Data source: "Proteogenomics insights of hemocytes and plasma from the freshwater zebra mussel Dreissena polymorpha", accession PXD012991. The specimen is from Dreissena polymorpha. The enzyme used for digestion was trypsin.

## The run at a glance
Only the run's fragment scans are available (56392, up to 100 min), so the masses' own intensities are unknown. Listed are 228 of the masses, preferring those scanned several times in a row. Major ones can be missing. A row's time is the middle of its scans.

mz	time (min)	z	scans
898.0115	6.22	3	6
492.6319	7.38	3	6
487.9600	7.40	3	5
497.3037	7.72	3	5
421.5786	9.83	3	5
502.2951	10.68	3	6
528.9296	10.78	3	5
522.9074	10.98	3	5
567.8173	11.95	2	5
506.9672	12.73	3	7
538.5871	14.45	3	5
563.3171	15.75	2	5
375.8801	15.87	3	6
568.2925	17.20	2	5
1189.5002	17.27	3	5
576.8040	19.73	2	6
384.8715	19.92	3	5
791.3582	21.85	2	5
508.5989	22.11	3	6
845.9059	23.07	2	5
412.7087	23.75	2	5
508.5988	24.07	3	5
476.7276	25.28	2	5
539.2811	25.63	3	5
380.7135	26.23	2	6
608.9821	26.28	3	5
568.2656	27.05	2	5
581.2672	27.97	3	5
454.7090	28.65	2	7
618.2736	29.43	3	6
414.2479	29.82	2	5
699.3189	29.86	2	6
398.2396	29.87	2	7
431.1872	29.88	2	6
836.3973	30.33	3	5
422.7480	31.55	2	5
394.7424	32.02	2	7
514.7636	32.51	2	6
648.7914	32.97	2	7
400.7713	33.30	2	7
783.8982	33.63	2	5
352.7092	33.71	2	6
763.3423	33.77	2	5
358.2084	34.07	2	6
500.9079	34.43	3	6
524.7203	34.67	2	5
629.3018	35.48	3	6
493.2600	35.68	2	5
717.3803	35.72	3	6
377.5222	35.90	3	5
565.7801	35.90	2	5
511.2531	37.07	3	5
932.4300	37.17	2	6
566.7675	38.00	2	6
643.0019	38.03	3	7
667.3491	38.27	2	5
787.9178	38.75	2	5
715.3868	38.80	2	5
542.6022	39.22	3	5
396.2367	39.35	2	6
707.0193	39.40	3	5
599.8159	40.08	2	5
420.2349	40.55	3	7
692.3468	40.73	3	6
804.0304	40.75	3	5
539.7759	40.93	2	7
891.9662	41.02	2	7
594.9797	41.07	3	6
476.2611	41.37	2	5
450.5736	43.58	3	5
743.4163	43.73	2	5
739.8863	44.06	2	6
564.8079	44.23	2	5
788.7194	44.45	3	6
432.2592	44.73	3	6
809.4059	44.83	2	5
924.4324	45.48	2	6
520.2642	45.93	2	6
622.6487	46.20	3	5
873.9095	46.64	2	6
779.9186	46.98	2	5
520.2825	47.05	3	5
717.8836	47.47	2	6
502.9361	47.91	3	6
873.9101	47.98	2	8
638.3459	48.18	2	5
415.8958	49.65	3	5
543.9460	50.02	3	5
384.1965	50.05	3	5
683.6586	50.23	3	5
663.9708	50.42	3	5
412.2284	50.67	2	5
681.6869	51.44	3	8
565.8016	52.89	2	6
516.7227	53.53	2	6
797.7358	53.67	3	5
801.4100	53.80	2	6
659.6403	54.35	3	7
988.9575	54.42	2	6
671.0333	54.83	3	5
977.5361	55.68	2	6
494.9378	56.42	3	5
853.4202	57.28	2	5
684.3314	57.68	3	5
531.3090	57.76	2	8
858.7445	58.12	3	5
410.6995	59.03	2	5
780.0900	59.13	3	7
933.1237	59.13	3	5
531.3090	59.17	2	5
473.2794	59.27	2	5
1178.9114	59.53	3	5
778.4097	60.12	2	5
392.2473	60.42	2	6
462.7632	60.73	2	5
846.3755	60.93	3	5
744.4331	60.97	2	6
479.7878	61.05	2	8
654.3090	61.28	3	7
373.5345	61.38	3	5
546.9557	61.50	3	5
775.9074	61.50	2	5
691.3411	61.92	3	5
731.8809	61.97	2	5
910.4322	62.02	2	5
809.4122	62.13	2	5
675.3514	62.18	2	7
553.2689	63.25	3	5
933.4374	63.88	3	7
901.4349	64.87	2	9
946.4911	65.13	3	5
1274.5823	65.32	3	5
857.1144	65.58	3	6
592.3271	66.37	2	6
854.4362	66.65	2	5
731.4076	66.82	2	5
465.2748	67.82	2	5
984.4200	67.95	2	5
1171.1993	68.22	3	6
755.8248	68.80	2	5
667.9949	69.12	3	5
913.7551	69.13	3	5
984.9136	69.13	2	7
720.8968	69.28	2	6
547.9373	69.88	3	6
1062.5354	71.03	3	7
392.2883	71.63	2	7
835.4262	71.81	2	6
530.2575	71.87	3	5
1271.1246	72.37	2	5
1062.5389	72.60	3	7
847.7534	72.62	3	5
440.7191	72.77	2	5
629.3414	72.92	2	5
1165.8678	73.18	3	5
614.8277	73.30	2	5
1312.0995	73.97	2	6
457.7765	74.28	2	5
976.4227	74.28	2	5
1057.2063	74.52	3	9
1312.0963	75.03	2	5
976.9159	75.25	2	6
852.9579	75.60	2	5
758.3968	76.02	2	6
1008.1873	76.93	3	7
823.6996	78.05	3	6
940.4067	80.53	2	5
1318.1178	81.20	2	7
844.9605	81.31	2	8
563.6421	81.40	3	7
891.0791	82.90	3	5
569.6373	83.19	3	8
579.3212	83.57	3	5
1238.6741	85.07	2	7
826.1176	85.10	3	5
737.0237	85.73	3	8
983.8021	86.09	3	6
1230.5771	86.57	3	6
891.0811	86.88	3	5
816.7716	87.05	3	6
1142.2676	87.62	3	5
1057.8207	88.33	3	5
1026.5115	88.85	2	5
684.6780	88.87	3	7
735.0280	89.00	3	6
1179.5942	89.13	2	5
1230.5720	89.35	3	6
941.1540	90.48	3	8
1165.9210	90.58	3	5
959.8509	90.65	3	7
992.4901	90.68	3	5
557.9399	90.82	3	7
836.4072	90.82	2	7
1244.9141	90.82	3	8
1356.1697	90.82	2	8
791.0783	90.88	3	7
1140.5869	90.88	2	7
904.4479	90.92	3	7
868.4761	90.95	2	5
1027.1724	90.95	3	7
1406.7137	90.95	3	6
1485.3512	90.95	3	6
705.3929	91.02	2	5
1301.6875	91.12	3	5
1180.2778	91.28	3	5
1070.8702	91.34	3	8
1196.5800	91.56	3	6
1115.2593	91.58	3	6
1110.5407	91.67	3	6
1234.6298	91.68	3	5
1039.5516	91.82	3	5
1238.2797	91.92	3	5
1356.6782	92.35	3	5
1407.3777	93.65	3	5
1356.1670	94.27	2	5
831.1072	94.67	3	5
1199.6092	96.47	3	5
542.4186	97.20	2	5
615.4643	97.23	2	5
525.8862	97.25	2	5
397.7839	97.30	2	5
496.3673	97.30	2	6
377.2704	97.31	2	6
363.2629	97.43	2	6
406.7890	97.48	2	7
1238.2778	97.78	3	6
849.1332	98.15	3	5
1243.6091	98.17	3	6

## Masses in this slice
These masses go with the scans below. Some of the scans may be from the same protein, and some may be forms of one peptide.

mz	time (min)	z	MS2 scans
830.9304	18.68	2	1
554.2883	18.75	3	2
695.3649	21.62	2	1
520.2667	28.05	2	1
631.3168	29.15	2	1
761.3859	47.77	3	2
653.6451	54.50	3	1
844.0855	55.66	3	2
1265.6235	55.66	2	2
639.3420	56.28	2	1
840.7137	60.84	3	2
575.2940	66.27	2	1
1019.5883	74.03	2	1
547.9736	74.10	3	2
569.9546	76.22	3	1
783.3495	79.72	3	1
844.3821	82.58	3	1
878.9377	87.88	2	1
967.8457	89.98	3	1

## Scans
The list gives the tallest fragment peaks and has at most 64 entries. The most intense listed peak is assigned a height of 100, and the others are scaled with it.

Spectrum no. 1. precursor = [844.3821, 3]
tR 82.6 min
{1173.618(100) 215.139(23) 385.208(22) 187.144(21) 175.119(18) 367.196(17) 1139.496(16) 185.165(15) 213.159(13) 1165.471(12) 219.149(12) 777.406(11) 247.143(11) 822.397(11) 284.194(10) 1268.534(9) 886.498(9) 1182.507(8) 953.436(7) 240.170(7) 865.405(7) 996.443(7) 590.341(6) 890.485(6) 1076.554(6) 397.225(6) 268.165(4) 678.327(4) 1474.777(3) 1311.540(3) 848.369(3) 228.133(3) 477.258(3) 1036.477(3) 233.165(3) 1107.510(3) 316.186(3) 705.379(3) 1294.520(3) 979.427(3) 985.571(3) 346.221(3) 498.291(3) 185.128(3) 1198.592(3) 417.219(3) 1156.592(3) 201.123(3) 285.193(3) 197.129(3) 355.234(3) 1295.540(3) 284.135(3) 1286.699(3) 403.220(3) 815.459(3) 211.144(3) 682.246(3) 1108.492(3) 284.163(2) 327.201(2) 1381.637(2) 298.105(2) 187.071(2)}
Interpretation: VLAAAGSMGYDALEGEMC[+57.0215]DLMK[+43.0058]R, 0.90
Protein: Heat shock protein 60 (DPMN_062056, A0A9D4HIY9)
Ion assignments: y1 175.119; a2 185.165; b2 213.159; y9-NH3 1165.471; b3 284.194; y9 1182.507; y6 865.405; y7 996.443; y4 590.341; y10 1311.540; y6-NH3 848.369; y3 477.258; b11 1036.477; b12 1107.510; y5 705.379; y10-NH3 1294.520; y7-NH3 979.427; y2 346.221; b4 355.234; int. LAAA 327.201

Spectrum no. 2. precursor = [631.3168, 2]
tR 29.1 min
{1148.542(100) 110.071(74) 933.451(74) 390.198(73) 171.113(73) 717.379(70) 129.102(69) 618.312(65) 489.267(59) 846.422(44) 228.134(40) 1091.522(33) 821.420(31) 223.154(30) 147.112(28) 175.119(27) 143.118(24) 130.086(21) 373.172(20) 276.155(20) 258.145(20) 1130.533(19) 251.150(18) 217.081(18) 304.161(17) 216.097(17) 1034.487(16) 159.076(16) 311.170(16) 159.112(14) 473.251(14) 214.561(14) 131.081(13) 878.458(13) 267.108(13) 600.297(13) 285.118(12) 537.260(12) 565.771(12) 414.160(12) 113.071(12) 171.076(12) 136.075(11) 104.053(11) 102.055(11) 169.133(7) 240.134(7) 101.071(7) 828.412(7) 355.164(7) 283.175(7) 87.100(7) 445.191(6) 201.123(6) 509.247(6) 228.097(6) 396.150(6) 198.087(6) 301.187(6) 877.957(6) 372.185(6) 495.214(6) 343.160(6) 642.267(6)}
Interpretation: IGGTSEVEVNEK, 0.99
Protein: Heat shock protein 60 (DPMN_062056, A0A9D4HIY9)
Ion assignments: y11 1148.542; y8 933.451; y3 390.198; b2 171.113; y6 717.379; y1-H2O 129.102; y5 618.312; y4 489.267; y7 846.422; b3 228.134; y10 1091.522; y1 147.112; a2 143.118; y1-NH3 130.086; y3-NH3 373.172; y2 276.155; y2-H2O 258.145; y11-H2O 1130.533; int. SE 217.081; int. GGT 216.097; int. GT 159.076; b4-H2O 311.170; int. GT-CO 131.081; y5-H2O 600.297; y10-H2O++ 537.260; y11-H2O++ 565.771; immonium E 102.055; y7-H2O 828.412; int. SEVE 445.191; int. GGT-H2O 198.087; y3-H2O 372.185; int. EVN 343.160

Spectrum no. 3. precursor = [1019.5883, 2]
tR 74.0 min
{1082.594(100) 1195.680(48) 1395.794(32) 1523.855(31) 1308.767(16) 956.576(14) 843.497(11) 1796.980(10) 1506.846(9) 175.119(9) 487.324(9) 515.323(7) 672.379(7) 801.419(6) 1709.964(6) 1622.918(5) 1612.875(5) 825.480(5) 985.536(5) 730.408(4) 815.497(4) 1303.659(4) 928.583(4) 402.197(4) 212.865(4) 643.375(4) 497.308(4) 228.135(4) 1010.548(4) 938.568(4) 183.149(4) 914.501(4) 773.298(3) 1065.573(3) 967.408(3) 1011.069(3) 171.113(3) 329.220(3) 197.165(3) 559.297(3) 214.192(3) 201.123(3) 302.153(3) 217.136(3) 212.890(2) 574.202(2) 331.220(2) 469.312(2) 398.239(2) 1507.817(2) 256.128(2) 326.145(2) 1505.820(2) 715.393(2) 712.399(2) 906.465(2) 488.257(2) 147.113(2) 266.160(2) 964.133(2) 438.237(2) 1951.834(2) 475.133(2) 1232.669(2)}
Interpretation: KISSVQSILPALELANQAR, 0.99
Protein: Heat shock protein 60 (DPMN_062056, A0A9D4HIY9)
Ion assignments: y10 1082.594; y11 1195.680; y13 1395.794; y14 1523.855; y12 1308.767; b9 956.576; b8 843.497; y17 1796.980; y1 175.119; a5 487.324; b5 515.323; y6 672.379; y7 801.419; y16 1709.964; y15 1622.918; b8-H2O 825.480; y9 985.536; b7 730.408; a8 815.497; a9 928.583; int. SSVQ 402.197; b6 643.375; b5-H2O 497.308; int. VQ 228.135; b9-H2O 938.568; y8 914.501; y10-NH3 1065.573; precursor-NH3++ 1011.069; b3 329.220; y5 559.297; a2 214.192; int. IS 201.123; b4-H2O 398.239; b7-H2O 712.399; y4 488.257

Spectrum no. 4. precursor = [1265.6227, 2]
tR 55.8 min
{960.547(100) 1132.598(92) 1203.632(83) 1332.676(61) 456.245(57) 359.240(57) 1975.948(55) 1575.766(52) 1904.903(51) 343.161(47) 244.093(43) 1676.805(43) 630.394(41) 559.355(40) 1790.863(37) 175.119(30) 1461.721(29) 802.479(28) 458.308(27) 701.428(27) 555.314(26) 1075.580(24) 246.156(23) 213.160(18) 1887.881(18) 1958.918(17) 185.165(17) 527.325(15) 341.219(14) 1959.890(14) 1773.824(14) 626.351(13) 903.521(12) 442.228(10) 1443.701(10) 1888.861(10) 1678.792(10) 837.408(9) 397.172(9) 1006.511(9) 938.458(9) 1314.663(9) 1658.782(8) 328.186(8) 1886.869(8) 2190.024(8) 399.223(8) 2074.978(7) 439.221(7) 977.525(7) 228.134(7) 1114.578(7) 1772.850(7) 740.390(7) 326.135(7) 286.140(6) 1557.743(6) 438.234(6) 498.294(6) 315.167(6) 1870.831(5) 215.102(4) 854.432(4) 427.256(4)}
Interpretation: LVQDVANNTNEEAGDGTTAATVLAR, 0.99
Protein: Heat shock protein 60 (DPMN_062056, A0A9D4HIY9)
Ion assignments: y10 960.547; y12 1132.598; y13 1203.632; y14 1332.676; b4 456.245; y3 359.240; y20 1975.948; y16 1575.766; y19 1904.903; int. VQD 343.161; int. QD 244.093; y17 1676.805; y6 630.394; y5 559.355; y18 1790.863; y1 175.119; y15 1461.721; y8 802.479; y4 458.308; y7 701.428; b5 555.314; y11 1075.580; y2 246.156; b2 213.160; y19-NH3 1887.881; y20-NH3 1958.918; a2 185.165; b3 341.219; y18-NH3 1773.824; b6 626.351; y9 903.521; int. VQDV 442.228; y15-H2O 1443.701; b8-NH3 837.408; b9-NH3 938.458; y14-H2O 1314.663; y17-H2O 1658.782; y19-H2O 1886.869; y22 2190.024; y21 2074.978; b4-NH3 439.221; int. VQ 228.134; y12-H2O 1114.578; y18-H2O 1772.850; b7 740.390; int. DVA 286.140; y16-H2O 1557.743; b4-H2O 438.234; int. DV 215.102; b8 854.432

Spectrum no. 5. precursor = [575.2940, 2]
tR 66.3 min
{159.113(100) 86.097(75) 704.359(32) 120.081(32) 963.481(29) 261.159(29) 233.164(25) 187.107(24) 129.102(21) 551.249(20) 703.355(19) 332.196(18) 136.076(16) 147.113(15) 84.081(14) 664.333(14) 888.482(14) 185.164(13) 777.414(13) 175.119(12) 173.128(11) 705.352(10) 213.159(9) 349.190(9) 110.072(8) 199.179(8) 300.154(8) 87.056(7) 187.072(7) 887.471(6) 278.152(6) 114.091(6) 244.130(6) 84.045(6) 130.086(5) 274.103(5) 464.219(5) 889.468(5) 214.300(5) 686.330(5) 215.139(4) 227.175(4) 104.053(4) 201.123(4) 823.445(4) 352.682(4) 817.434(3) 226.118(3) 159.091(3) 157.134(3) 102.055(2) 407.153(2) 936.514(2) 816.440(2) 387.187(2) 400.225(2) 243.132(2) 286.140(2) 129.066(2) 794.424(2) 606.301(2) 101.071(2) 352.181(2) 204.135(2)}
Interpretation: SVGELISDAMK, 0.99
Protein: Heat shock protein 60 (DPMN_062056, A0A9D4HIY9)
Ion assignments: a2 159.113; immonium L/I 86.097; y9 963.481; b2 187.107; y1-H2O 129.102; y5 551.249; y1 147.113; immonium K-NH3 84.081; y6 664.333; y7 777.414; int. IS-CO 173.128; y3 349.190; int. LI-CO 199.179; int. GEL 300.154; int. GE 187.072; y2 278.152; b3 244.130; immonium E-H2O 84.045; y1-NH3 130.086; int. SDA 274.103; y4 464.219; int. EL-CO 215.139; int. LI 227.175; immonium M 104.053; int. IS 201.123; b3-H2O 226.118; immonium E 102.055; int. ISDA 387.187; int. EL 243.132; int. VGE 286.140

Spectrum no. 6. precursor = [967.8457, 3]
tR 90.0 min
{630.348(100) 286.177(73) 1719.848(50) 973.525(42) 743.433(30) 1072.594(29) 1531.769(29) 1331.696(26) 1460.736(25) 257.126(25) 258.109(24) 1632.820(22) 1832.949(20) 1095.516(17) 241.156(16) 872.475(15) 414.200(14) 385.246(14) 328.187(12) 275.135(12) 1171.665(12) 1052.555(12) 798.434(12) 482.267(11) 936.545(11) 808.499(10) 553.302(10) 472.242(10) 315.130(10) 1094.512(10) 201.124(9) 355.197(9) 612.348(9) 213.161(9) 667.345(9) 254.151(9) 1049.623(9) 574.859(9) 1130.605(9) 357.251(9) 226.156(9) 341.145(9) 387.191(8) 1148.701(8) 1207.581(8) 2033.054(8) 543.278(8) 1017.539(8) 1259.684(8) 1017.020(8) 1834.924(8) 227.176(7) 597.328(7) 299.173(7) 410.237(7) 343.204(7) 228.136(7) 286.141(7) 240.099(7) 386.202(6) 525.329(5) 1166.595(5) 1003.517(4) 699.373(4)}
Interpretation: TALVDAAGVASLLSTAEC[+57.0215]VVTELPKEEK, 0.99
Protein: Heat shock protein 60 (DPMN_062056, A0A9D4HIY9)
Ion assignments: y5 630.348; b3 286.177; y15 1719.848; y8 973.525; y6 743.433; y9 1072.594; y13 1531.769; y11 1331.696; y12 1460.736; int. DAA 258.109; y14 1632.820; y16 1832.949; y7 872.475; b4 385.246; int. LVD 328.187; y10 1171.665; y19++ 1052.555; b9 798.434; b5-H2O 482.267; b6-H2O 553.302; int. DAAG 315.130; int. SL 201.124; int. PKE 355.197; int. LV 213.161; y21++ 1130.605; a4 357.251; int. PK 226.156; y3-H2O 387.191; y18 2033.054; y18++ 1017.020; int. LL 227.176; int. AAGV 299.173; int. AGV 228.136; int. VDA 286.141; b8 699.373

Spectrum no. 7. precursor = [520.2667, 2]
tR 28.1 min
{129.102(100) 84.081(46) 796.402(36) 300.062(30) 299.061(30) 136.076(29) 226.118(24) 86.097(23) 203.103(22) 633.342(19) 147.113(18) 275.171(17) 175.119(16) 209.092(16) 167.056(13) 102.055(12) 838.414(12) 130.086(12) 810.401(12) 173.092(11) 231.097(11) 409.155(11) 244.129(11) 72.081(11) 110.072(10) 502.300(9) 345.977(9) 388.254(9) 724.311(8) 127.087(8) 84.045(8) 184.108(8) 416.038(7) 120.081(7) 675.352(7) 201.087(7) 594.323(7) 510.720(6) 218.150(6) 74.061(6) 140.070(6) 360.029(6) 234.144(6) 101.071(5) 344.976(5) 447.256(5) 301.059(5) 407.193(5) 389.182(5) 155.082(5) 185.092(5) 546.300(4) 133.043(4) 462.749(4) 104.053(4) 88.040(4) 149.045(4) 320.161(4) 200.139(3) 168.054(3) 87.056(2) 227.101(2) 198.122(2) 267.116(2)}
Interpretation: DKYMNIGAK, 0.99
Protein: Heat shock protein 60 (DPMN_062056, A0A9D4HIY9)
Ion assignments: y1-H2O 129.102; immonium K-NH3 84.081; y7 796.402; immonium Y 136.076; b2-H2O 226.118; immonium L/I 86.097; y6 633.342; y1 147.113; y3 275.171; y1-NH3 130.086; int. YMN 409.155; b2 244.129; y5 502.300; y4 388.254; y2 218.150; b3 407.193; b3-H2O 389.182; y8++ 462.749; immonium M 104.053; a1 88.040; y2-H2O 200.139; immonium N 87.056; b2-NH3 227.101

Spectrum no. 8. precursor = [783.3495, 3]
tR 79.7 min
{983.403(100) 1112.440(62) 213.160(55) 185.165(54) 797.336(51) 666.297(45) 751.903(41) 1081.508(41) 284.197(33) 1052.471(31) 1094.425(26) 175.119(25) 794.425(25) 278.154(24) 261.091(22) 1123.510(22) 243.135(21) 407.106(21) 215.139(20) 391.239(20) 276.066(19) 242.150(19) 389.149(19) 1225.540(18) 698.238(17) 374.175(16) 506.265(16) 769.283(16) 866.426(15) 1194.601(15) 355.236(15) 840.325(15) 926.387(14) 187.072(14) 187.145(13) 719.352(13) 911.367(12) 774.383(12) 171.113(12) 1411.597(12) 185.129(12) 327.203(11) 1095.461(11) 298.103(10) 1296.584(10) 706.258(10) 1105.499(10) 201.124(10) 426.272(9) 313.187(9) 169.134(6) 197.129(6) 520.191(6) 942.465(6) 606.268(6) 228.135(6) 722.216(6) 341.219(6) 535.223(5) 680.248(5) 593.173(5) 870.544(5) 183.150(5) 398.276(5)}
Relative to scan 1, the neutral mass is about 183.10 Da lighter. Recurring here: that scan's b2, b3 and b4.
Interpretation: VLAAAGSM[+15.9949]GYDALEGEMC[+57.0215]DLMK, 0.99
Protein: Heat shock protein 60 (DPMN_062056, A0A9D4HIY9)
Ion assignments: y8 983.403; y9 1112.440; b2 213.160; a2 185.165; y6 797.336; y5 666.297; b3 284.197; b11 1052.471; y9-H2O 1094.425; y2 278.154; int. EM 261.091; b12 1123.510; int. LE 243.135; int. MC[+57.0215]D 407.106; int. LE-CO 215.139; y3 391.239; int. C[+57.0215]D 276.066; int. C[+57.0215]DL 389.149; y10 1225.540; y4 506.265; b4 355.236; y7 926.387; int. DA 187.072; b9 774.383; y12 1411.597; int. LA 185.129; int. LAAA 327.203; b12-H2O 1105.499; b5 426.272; int. MC[+57.0215]DL 520.191; a5 398.276

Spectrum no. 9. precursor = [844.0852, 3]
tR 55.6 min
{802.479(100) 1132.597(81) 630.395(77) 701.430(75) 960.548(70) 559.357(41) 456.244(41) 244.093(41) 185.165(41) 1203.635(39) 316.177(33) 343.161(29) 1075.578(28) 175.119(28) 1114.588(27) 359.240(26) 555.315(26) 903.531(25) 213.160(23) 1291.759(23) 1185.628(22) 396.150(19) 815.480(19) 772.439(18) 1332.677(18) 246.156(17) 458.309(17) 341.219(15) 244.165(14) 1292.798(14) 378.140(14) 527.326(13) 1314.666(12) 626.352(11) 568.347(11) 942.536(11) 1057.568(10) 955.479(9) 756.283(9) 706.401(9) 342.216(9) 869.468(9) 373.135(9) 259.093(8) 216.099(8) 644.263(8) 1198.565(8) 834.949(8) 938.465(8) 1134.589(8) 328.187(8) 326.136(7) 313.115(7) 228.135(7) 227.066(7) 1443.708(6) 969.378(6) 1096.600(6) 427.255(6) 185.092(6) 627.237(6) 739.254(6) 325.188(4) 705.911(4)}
The same neutral mass as scan 4, at another charge and at about the same time. Shared peaks include scan 4's y7, y8, y9, y10, y11, y12, y13 and y14.
Interpretation: LVQDVANNTNEEAGDGTTAATVLAR, 0.99
Protein: Heat shock protein 60 (DPMN_062056, A0A9D4HIY9)
Ion assignments: y8 802.479; y12 1132.597; y6 630.395; y7 701.430; y10 960.548; y5 559.357; b4 456.244; int. QD 244.093; a2 185.165; y13 1203.635; int. VQD 343.161; y11 1075.578; y1 175.119; y12-H2O 1114.588; y3 359.240; b5 555.315; y9 903.531; b2 213.160; y13-H2O 1185.628; y14 1332.677; y2 246.156; y4 458.309; b3 341.219; y14-H2O 1314.666; b6 626.352; y10-H2O 942.536; y11-H2O 1057.568; b9 955.479; y3-NH3 342.216; int. NEE 373.135; int. EE 259.093; int. NT 216.099; b11 1198.565; b9-NH3 938.465; int. VQ 228.135; y15-H2O 1443.708

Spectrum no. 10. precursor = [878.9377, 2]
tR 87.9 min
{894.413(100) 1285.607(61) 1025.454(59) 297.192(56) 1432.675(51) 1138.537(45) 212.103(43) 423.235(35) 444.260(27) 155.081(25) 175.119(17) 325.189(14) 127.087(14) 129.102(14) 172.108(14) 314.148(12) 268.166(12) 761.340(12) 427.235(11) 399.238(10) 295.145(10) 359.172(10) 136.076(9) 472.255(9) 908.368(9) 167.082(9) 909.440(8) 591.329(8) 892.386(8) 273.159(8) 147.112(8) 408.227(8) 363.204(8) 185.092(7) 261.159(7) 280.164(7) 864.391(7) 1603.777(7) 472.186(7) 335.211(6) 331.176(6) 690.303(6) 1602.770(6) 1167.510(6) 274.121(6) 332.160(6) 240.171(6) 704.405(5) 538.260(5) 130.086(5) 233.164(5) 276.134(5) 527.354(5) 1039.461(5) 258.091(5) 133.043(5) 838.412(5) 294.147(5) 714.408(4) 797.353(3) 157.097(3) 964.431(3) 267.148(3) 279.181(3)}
Interpretation: GPGLFFLMPC[+57.0215]VDTFR, 0.90
Protein: Band 7 domain-containing protein (DPMN_145224, A0A9D4IYL5)
Ion assignments: y7 894.413; y10 1285.607; y8 1025.454; a4 297.192; y11 1432.675; y9 1138.537; b3 212.103; y3 423.235; a5 444.260; b2 155.081; y1 175.119; b4 325.189; a2 127.087; int. PGL 268.166; int. FF 295.145; b5 472.255; int. LFF 408.227; int. LF 261.159; y13 isotope 1603.777; int. PC[+57.0215]VD 472.186; y13 1602.770; y4 538.260; int. LF-CO 233.164; int. PC[+57.0215] 258.091; immonium C(cam) 133.043; y6 797.353; int. FF-CO 267.148

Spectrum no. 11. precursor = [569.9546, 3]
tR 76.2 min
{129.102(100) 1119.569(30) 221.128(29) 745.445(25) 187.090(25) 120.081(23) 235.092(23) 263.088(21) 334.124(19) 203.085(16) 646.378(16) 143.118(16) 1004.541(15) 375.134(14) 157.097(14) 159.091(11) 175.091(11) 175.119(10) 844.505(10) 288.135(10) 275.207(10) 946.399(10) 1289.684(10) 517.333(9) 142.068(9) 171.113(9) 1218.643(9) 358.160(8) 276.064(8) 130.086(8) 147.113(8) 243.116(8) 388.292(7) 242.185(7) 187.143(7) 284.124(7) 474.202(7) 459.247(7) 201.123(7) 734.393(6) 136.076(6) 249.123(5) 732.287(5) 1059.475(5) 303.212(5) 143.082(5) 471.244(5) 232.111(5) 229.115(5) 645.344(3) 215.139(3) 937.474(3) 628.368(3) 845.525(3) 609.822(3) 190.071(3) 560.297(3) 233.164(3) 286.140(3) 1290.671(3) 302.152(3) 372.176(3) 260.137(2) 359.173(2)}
Interpretation: GVMMAVDC[+57.0215]VVEELKK, 0.99
Protein: Heat shock protein 60 (DPMN_062056, A0A9D4HIY9)
Ion assignments: a2 129.102; y9 1119.569; y6 745.445; int. MM-CO 235.092; int. MM 263.088; int. MMA 334.124; int. MA 203.085; y5 646.378; int. AV-CO 143.118; y8 1004.541; int. VDC[+57.0215] 375.134; b2 157.097; int. MA-CO 175.091; y7 844.505; b3 288.135; y2 275.207; y11 1289.684; y4 517.333; int. AV 171.113; y10 1218.643; int. VEE 358.160; int. DC[+57.0215] 276.064; y1-NH3 130.086; y1 147.113; y3 388.292; int. LK 242.185; int. VDC[+57.0215]V 474.202; int. VEEL 471.244; y11++ 645.344; y5-H2O 628.368; y10++ 609.822; int. AVD 286.140; int. MAV 302.152; int. EEL 372.176; int. C[+57.0215]VV 359.173

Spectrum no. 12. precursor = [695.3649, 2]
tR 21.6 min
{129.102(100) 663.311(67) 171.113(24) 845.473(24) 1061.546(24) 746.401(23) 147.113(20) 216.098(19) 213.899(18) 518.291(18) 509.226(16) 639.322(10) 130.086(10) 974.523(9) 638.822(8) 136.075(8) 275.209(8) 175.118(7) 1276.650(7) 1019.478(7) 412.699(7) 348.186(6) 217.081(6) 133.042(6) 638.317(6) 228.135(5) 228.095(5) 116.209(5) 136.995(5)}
Relative to scan 2, the neutral mass is about 128.10 Da heavier. Shared peaks include scan 2's b2, b3 and y1. Shifted by that mass: that scan's y3 to 518.291 (y4 here), y5 to 746.401 (y6 here), y6 to 845.473 (y7 here), y7 to 974.523 (y8 here), y8 to 1061.546 (y9 here).
Interpretation: IGGTSEVEVNEKK, 0.99
Protein: Heat shock protein 60 (DPMN_062056, A0A9D4HIY9)
Ion assignments: y1-H2O 129.102; b2 171.113; y7 845.473; y9 1061.546; y6 746.401; y1 147.113; int. GGT 216.098; y4 518.291; y12++ isotope 639.322; y1-NH3 130.086; y8 974.523; y12++ 638.822; y2 275.209; y12 1276.650; b3 228.135

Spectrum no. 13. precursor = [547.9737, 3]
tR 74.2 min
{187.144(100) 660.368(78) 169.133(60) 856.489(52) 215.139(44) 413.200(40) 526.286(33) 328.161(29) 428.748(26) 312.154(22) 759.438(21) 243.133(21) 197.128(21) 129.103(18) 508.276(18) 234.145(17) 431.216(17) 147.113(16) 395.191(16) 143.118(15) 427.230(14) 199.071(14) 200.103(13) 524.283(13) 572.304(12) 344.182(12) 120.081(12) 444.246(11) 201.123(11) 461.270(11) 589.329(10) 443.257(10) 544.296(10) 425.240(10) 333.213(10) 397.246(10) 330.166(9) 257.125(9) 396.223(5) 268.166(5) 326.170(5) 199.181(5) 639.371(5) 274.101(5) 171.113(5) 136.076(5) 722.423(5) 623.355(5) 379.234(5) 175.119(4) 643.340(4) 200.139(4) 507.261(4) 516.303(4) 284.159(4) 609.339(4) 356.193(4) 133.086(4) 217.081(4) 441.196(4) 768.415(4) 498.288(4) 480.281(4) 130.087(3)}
Interpretation: none found

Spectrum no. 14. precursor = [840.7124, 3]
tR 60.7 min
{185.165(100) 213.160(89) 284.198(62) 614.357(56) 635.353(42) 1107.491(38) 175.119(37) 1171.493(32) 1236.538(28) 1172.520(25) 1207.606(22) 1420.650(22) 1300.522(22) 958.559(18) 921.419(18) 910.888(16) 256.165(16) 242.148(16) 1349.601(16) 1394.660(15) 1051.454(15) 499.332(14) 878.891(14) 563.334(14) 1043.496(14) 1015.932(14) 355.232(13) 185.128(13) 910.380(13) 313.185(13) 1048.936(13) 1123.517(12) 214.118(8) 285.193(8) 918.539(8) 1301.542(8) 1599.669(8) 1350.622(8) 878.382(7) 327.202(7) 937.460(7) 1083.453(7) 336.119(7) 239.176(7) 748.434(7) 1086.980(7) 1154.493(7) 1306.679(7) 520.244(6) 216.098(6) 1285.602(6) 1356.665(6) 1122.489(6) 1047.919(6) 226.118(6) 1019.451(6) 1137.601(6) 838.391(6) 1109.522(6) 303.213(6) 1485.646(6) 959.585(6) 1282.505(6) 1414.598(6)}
Compared with scan 8, this peptide measures about 172.09 Da heavier. Recurring here: scan 8's b2, b3 and b4. Shifted by that mass: scan 8's y3 to 563.334 (y4 here), y5 to 838.391 (y6 here).
Interpretation: VLAAAGSMGYDALEGEM[+15.9949]C[+57.0215]DLM[+15.9949]KR, 0.99
Protein: Heat shock protein 60 (DPMN_062056, A0A9D4HIY9)
Ion assignments: a2 185.165; b2 213.160; b3 284.198; y9-CH4SO 1107.491; y1 175.119; y9 1171.493; y10-CH4SO 1236.538; y12-CH4SO 1420.650; y10 1300.522; y15++ isotope 910.888; int. LAA 256.165; y19-CH4SO++ 1051.454; y4-CH4SO 499.332; y4 563.334; y18-CH4SO++ 1015.932; b4 355.232; int. LA 185.128; y15++ 910.380; int. AAA 214.118; y13 1599.669; y15-CH4SO++ 878.382; int. LAAA 327.202; y19++ 1083.453; int. GYD 336.119; y21++ 1154.493; int. AGS 216.098; y21-CH4SO++ 1122.489; y18++ 1047.919; y6 838.391; y2 303.213; y10-H2O 1282.505

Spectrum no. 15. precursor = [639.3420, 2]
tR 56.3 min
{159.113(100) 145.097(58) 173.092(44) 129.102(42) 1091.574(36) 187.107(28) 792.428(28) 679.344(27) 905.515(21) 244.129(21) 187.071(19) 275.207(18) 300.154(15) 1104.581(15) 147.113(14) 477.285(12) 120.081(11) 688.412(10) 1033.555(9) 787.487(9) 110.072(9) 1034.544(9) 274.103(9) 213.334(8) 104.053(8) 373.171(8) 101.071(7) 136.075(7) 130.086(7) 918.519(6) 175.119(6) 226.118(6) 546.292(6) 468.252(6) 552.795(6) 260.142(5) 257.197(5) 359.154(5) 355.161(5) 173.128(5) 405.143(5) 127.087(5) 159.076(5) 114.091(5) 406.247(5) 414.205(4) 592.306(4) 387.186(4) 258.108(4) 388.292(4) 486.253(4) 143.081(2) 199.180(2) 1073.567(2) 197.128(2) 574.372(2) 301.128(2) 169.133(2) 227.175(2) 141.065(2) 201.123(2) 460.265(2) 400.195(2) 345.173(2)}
Against scan 5, the neutral mass is about 128.10 Da heavier. The peaks in common include scan 5's b2, b3 and y1. Shifted by that mass: scan 5's y2 to 406.247 (y3 here), y3 to 477.285 (y4 here), y4 to 592.306 (y5 here), y5 to 679.344 (y6 here), y6 to 792.428 (y7 here).
Interpretation: SVGELISDAMKK, 0.99
Protein: Heat shock protein 60 (DPMN_062056, A0A9D4HIY9)
Ion assignments: a2 159.113; y1-H2O 129.102; y10 1091.574; b2 187.107; y7 792.428; y6 679.344; y8 905.515; b3 244.129; int. GE 187.071; y2 275.207; int. GEL 300.154; y1 147.113; y4 477.285; y9 1034.544; int. SDA 274.103; immonium M 104.053; b4 373.171; y1-NH3 130.086; b3-H2O 226.118; y10++ 546.292; int. MK 260.142; y2-H2O 257.197; b4-H2O 355.161; int. IS-CO 173.128; int. SDAM 405.143; int. GE-CO 159.076; y3 406.247; y5 592.306; int. ISDA 387.186; b5 486.253; int. LI-CO 199.180; y10-H2O 1073.567; int. LI 227.175; int. IS 201.123
Probable second peptide in the scan: TAADMVNWLKK/2 at m/z 638.84, with b2 173.092; b4 359.154; y3 388.292; y4 574.372; y5 688.412; y7 918.519; y8 1033.555; y9 1104.581

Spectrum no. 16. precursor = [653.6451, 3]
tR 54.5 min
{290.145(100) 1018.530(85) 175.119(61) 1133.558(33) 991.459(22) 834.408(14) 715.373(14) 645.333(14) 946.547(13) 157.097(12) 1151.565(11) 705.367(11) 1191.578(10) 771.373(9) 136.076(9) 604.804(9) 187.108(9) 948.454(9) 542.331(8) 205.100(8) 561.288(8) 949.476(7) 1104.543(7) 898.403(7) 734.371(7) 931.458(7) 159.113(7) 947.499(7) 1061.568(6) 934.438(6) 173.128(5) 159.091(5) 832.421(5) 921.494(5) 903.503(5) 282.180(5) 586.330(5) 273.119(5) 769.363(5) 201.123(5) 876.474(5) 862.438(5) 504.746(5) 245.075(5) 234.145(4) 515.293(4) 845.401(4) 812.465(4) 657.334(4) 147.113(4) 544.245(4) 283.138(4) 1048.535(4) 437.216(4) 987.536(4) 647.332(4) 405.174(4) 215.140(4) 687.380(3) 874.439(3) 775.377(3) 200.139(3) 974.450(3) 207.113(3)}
Interpretation: TMKDELETIEGM[+15.9949]KFDR, 0.90
Protein: Heat shock protein 60 (DPMN_062056, A0A9D4HIY9)
Ion assignments: y2 290.145; y1 175.119; y7-CH4SO 834.408; y6-CH4SO 705.367; a2 205.100; y7 898.403; y8-CH4SO 947.499; y2-NH3 273.119; y6 769.363; y9-CH4SO 1048.535; y3 437.216

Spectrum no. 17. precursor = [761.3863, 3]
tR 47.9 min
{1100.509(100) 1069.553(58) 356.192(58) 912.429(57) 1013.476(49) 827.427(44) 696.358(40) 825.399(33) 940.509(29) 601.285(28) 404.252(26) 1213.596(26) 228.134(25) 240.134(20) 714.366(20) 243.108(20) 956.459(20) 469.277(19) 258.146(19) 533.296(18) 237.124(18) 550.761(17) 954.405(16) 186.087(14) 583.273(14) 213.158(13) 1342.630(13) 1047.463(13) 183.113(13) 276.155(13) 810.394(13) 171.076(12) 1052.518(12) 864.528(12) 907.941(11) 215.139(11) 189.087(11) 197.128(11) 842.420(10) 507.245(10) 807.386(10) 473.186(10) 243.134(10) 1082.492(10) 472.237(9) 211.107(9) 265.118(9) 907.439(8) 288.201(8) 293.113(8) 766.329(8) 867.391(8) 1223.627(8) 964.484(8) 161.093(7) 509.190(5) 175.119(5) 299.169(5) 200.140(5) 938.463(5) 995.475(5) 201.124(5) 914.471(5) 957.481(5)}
Interpretation: INQIKDDIEISTSEYEKEK, 0.99
Protein: Heat shock protein 60 (DPMN_062056, A0A9D4HIY9)
Ion assignments: y9 1100.509; b9 1069.553; b3 356.192; y7 912.429; y8 1013.476; b7 827.427; y5 696.358; y6 825.399; b8 940.509; y3 404.252; y10 1213.596; b2 228.134; int. NQ 243.108; b4 469.277; y2-H2O 258.146; y4 533.296; y9++ 550.761; y11 1342.630; int. IS-H2O 183.113; y2 276.155; b7-NH3 810.394; int. ST-H2O 171.076; b9-NH3 1052.518; y15++ isotope 907.941; int. IE-CO 215.139; int. ST 189.087; y8++ 507.245; y6-H2O 807.386; int. DDIE 473.186; int. IE 243.134; y9-H2O 1082.492; int. IKDD 472.237; b2-NH3 211.107; int. EY-CO 265.118; y15++ 907.439; int. EY 293.113; int. ST-CO 161.093; int. SEYE 509.190; a2 200.140; y8-H2O 995.475; int. IS 201.124

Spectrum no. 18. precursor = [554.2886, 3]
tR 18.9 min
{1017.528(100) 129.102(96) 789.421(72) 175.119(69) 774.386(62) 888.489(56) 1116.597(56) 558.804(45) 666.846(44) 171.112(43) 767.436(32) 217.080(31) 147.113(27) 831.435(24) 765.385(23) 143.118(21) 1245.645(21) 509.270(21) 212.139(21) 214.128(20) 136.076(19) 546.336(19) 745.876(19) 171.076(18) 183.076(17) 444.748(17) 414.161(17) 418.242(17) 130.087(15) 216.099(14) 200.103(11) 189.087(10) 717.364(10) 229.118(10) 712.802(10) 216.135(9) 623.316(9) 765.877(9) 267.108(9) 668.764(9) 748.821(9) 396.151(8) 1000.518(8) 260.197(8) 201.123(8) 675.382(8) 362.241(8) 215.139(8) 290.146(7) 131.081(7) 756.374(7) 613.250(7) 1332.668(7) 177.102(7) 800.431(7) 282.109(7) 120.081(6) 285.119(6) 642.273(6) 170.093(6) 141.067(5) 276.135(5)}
Against scan 12, this peptide measures about 271.13 Da heavier. Recurring here: scan 12's b2. Moved by the same mass: scan 12's y1 to 418.242 (y3 here), y2 to 546.336 (y4 here), y4 to 789.421 (y6 here), y6 to 1017.528 (y8 here), y7 to 1116.597 (y9 here).
Interpretation: IGGTSEVEVNEKKDR, 0.99
Protein: Heat shock protein 60 (DPMN_062056, A0A9D4HIY9)
Ion assignments: y8 1017.528; y6 789.421; y1 175.119; y14++ 774.386; y7 888.489; y9 1116.597; y9++ 558.804; y11++ 666.846; b2 171.112; int. SE 217.080; y14-H2O++ 765.385; a2 143.118; y10 1245.645; y8++ 509.270; y4 546.336; y13++ 745.876; int. TS-H2O 171.076; y7++ 444.748; y3 418.242; int. GGT 216.099; int. TS 189.087; y12++ 717.364; int. EV 229.118; y14-NH3++ 765.877; int. EV-CO 201.123; y5 675.382; y2 290.146; y11 1332.668

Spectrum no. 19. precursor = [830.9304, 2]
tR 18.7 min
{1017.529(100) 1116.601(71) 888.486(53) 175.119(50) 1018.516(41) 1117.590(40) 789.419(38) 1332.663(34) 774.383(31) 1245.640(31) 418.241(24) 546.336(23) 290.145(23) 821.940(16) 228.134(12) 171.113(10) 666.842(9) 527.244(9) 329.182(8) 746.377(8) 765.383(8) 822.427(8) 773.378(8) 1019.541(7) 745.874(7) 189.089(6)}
Same neutral mass as scan 18, in a different charge state and at about the same time. The peaks in common include that scan's y7, y8, y9, y10, y11, y11++, y13++ and y14++.
Interpretation: IGGTSEVEVNEKKDR, 0.99
Protein: Heat shock protein 60 (DPMN_062056, A0A9D4HIY9)
Ion assignments: y8 1017.529; y9 1116.601; y7 888.486; y1 175.119; y6 789.419; y11 1332.663; y14++ 774.383; y10 1245.640; y3 418.241; y4 546.336; y2 290.145; b3 228.134; b2 171.113; y11++ 666.842; b6-H2O 527.244; b4 329.182; y13++ isotope 746.377; y14-H2O++ 765.383; y13++ 745.874

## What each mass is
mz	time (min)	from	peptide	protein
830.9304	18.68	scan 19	IGGTSEVEVNEKKDR	Heat shock protein 60 (A0A9D4HIY9)
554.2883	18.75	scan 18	IGGTSEVEVNEKKDR	Heat shock protein 60 (A0A9D4HIY9)
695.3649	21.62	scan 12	IGGTSEVEVNEKK	Heat shock protein 60 (A0A9D4HIY9)
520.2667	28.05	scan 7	DKYMNIGAK	Heat shock protein 60 (A0A9D4HIY9)
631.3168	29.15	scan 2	IGGTSEVEVNEK	Heat shock protein 60 (A0A9D4HIY9)
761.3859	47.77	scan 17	INQIKDDIEISTSEYEKEK	Heat shock protein 60 (A0A9D4HIY9)
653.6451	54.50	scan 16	TMKDELETIEGM[+15.9949]KFDR	Heat shock protein 60 (A0A9D4HIY9)
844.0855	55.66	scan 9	LVQDVANNTNEEAGDGTTAATVLAR	Heat shock protein 60 (A0A9D4HIY9)
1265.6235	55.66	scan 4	LVQDVANNTNEEAGDGTTAATVLAR	Heat shock protein 60 (A0A9D4HIY9)
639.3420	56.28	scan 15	SVGELISDAMKK	Heat shock protein 60 (A0A9D4HIY9)
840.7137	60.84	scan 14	VLAAAGSMGYDALEGEM[+15.9949]C[+57.0215]DLM[+15.9949]KR	Heat shock protein 60 (A0A9D4HIY9)
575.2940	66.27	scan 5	SVGELISDAMK	Heat shock protein 60 (A0A9D4HIY9)
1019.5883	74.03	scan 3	KISSVQSILPALELANQAR	Heat shock protein 60 (A0A9D4HIY9)
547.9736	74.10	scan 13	unlabelled	-
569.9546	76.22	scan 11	GVMMAVDC[+57.0215]VVEELKK	Heat shock protein 60 (A0A9D4HIY9)
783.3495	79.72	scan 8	VLAAAGSM[+15.9949]GYDALEGEMC[+57.0215]DLMK	Heat shock protein 60 (A0A9D4HIY9)
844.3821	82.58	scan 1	VLAAAGSMGYDALEGEMC[+57.0215]DLMK[+43.0058]R	Heat shock protein 60 (A0A9D4HIY9)
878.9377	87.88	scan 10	GPGLFFLMPC[+57.0215]VDTFR	Band 7 domain-containing protein (A0A9D4IYL5)
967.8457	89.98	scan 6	TALVDAAGVASLLSTAEC[+57.0215]VVTELPKEEK	Heat shock protein 60 (A0A9D4HIY9)

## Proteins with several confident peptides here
- Scans 1, 2, 3, 4, 5, 6, 7, 8, 9, 11, 12, 14, 15, 16, 17, 18 and 19: 14 peptides of Heat shock protein 60 (DPMN_062056, A0A9D4HIY9). These scans cover residues 93-126, 148-162, 186-197, 211-226, 255-273, 376-394, 411-425, 499-521 and 532-559 of its 580 residues.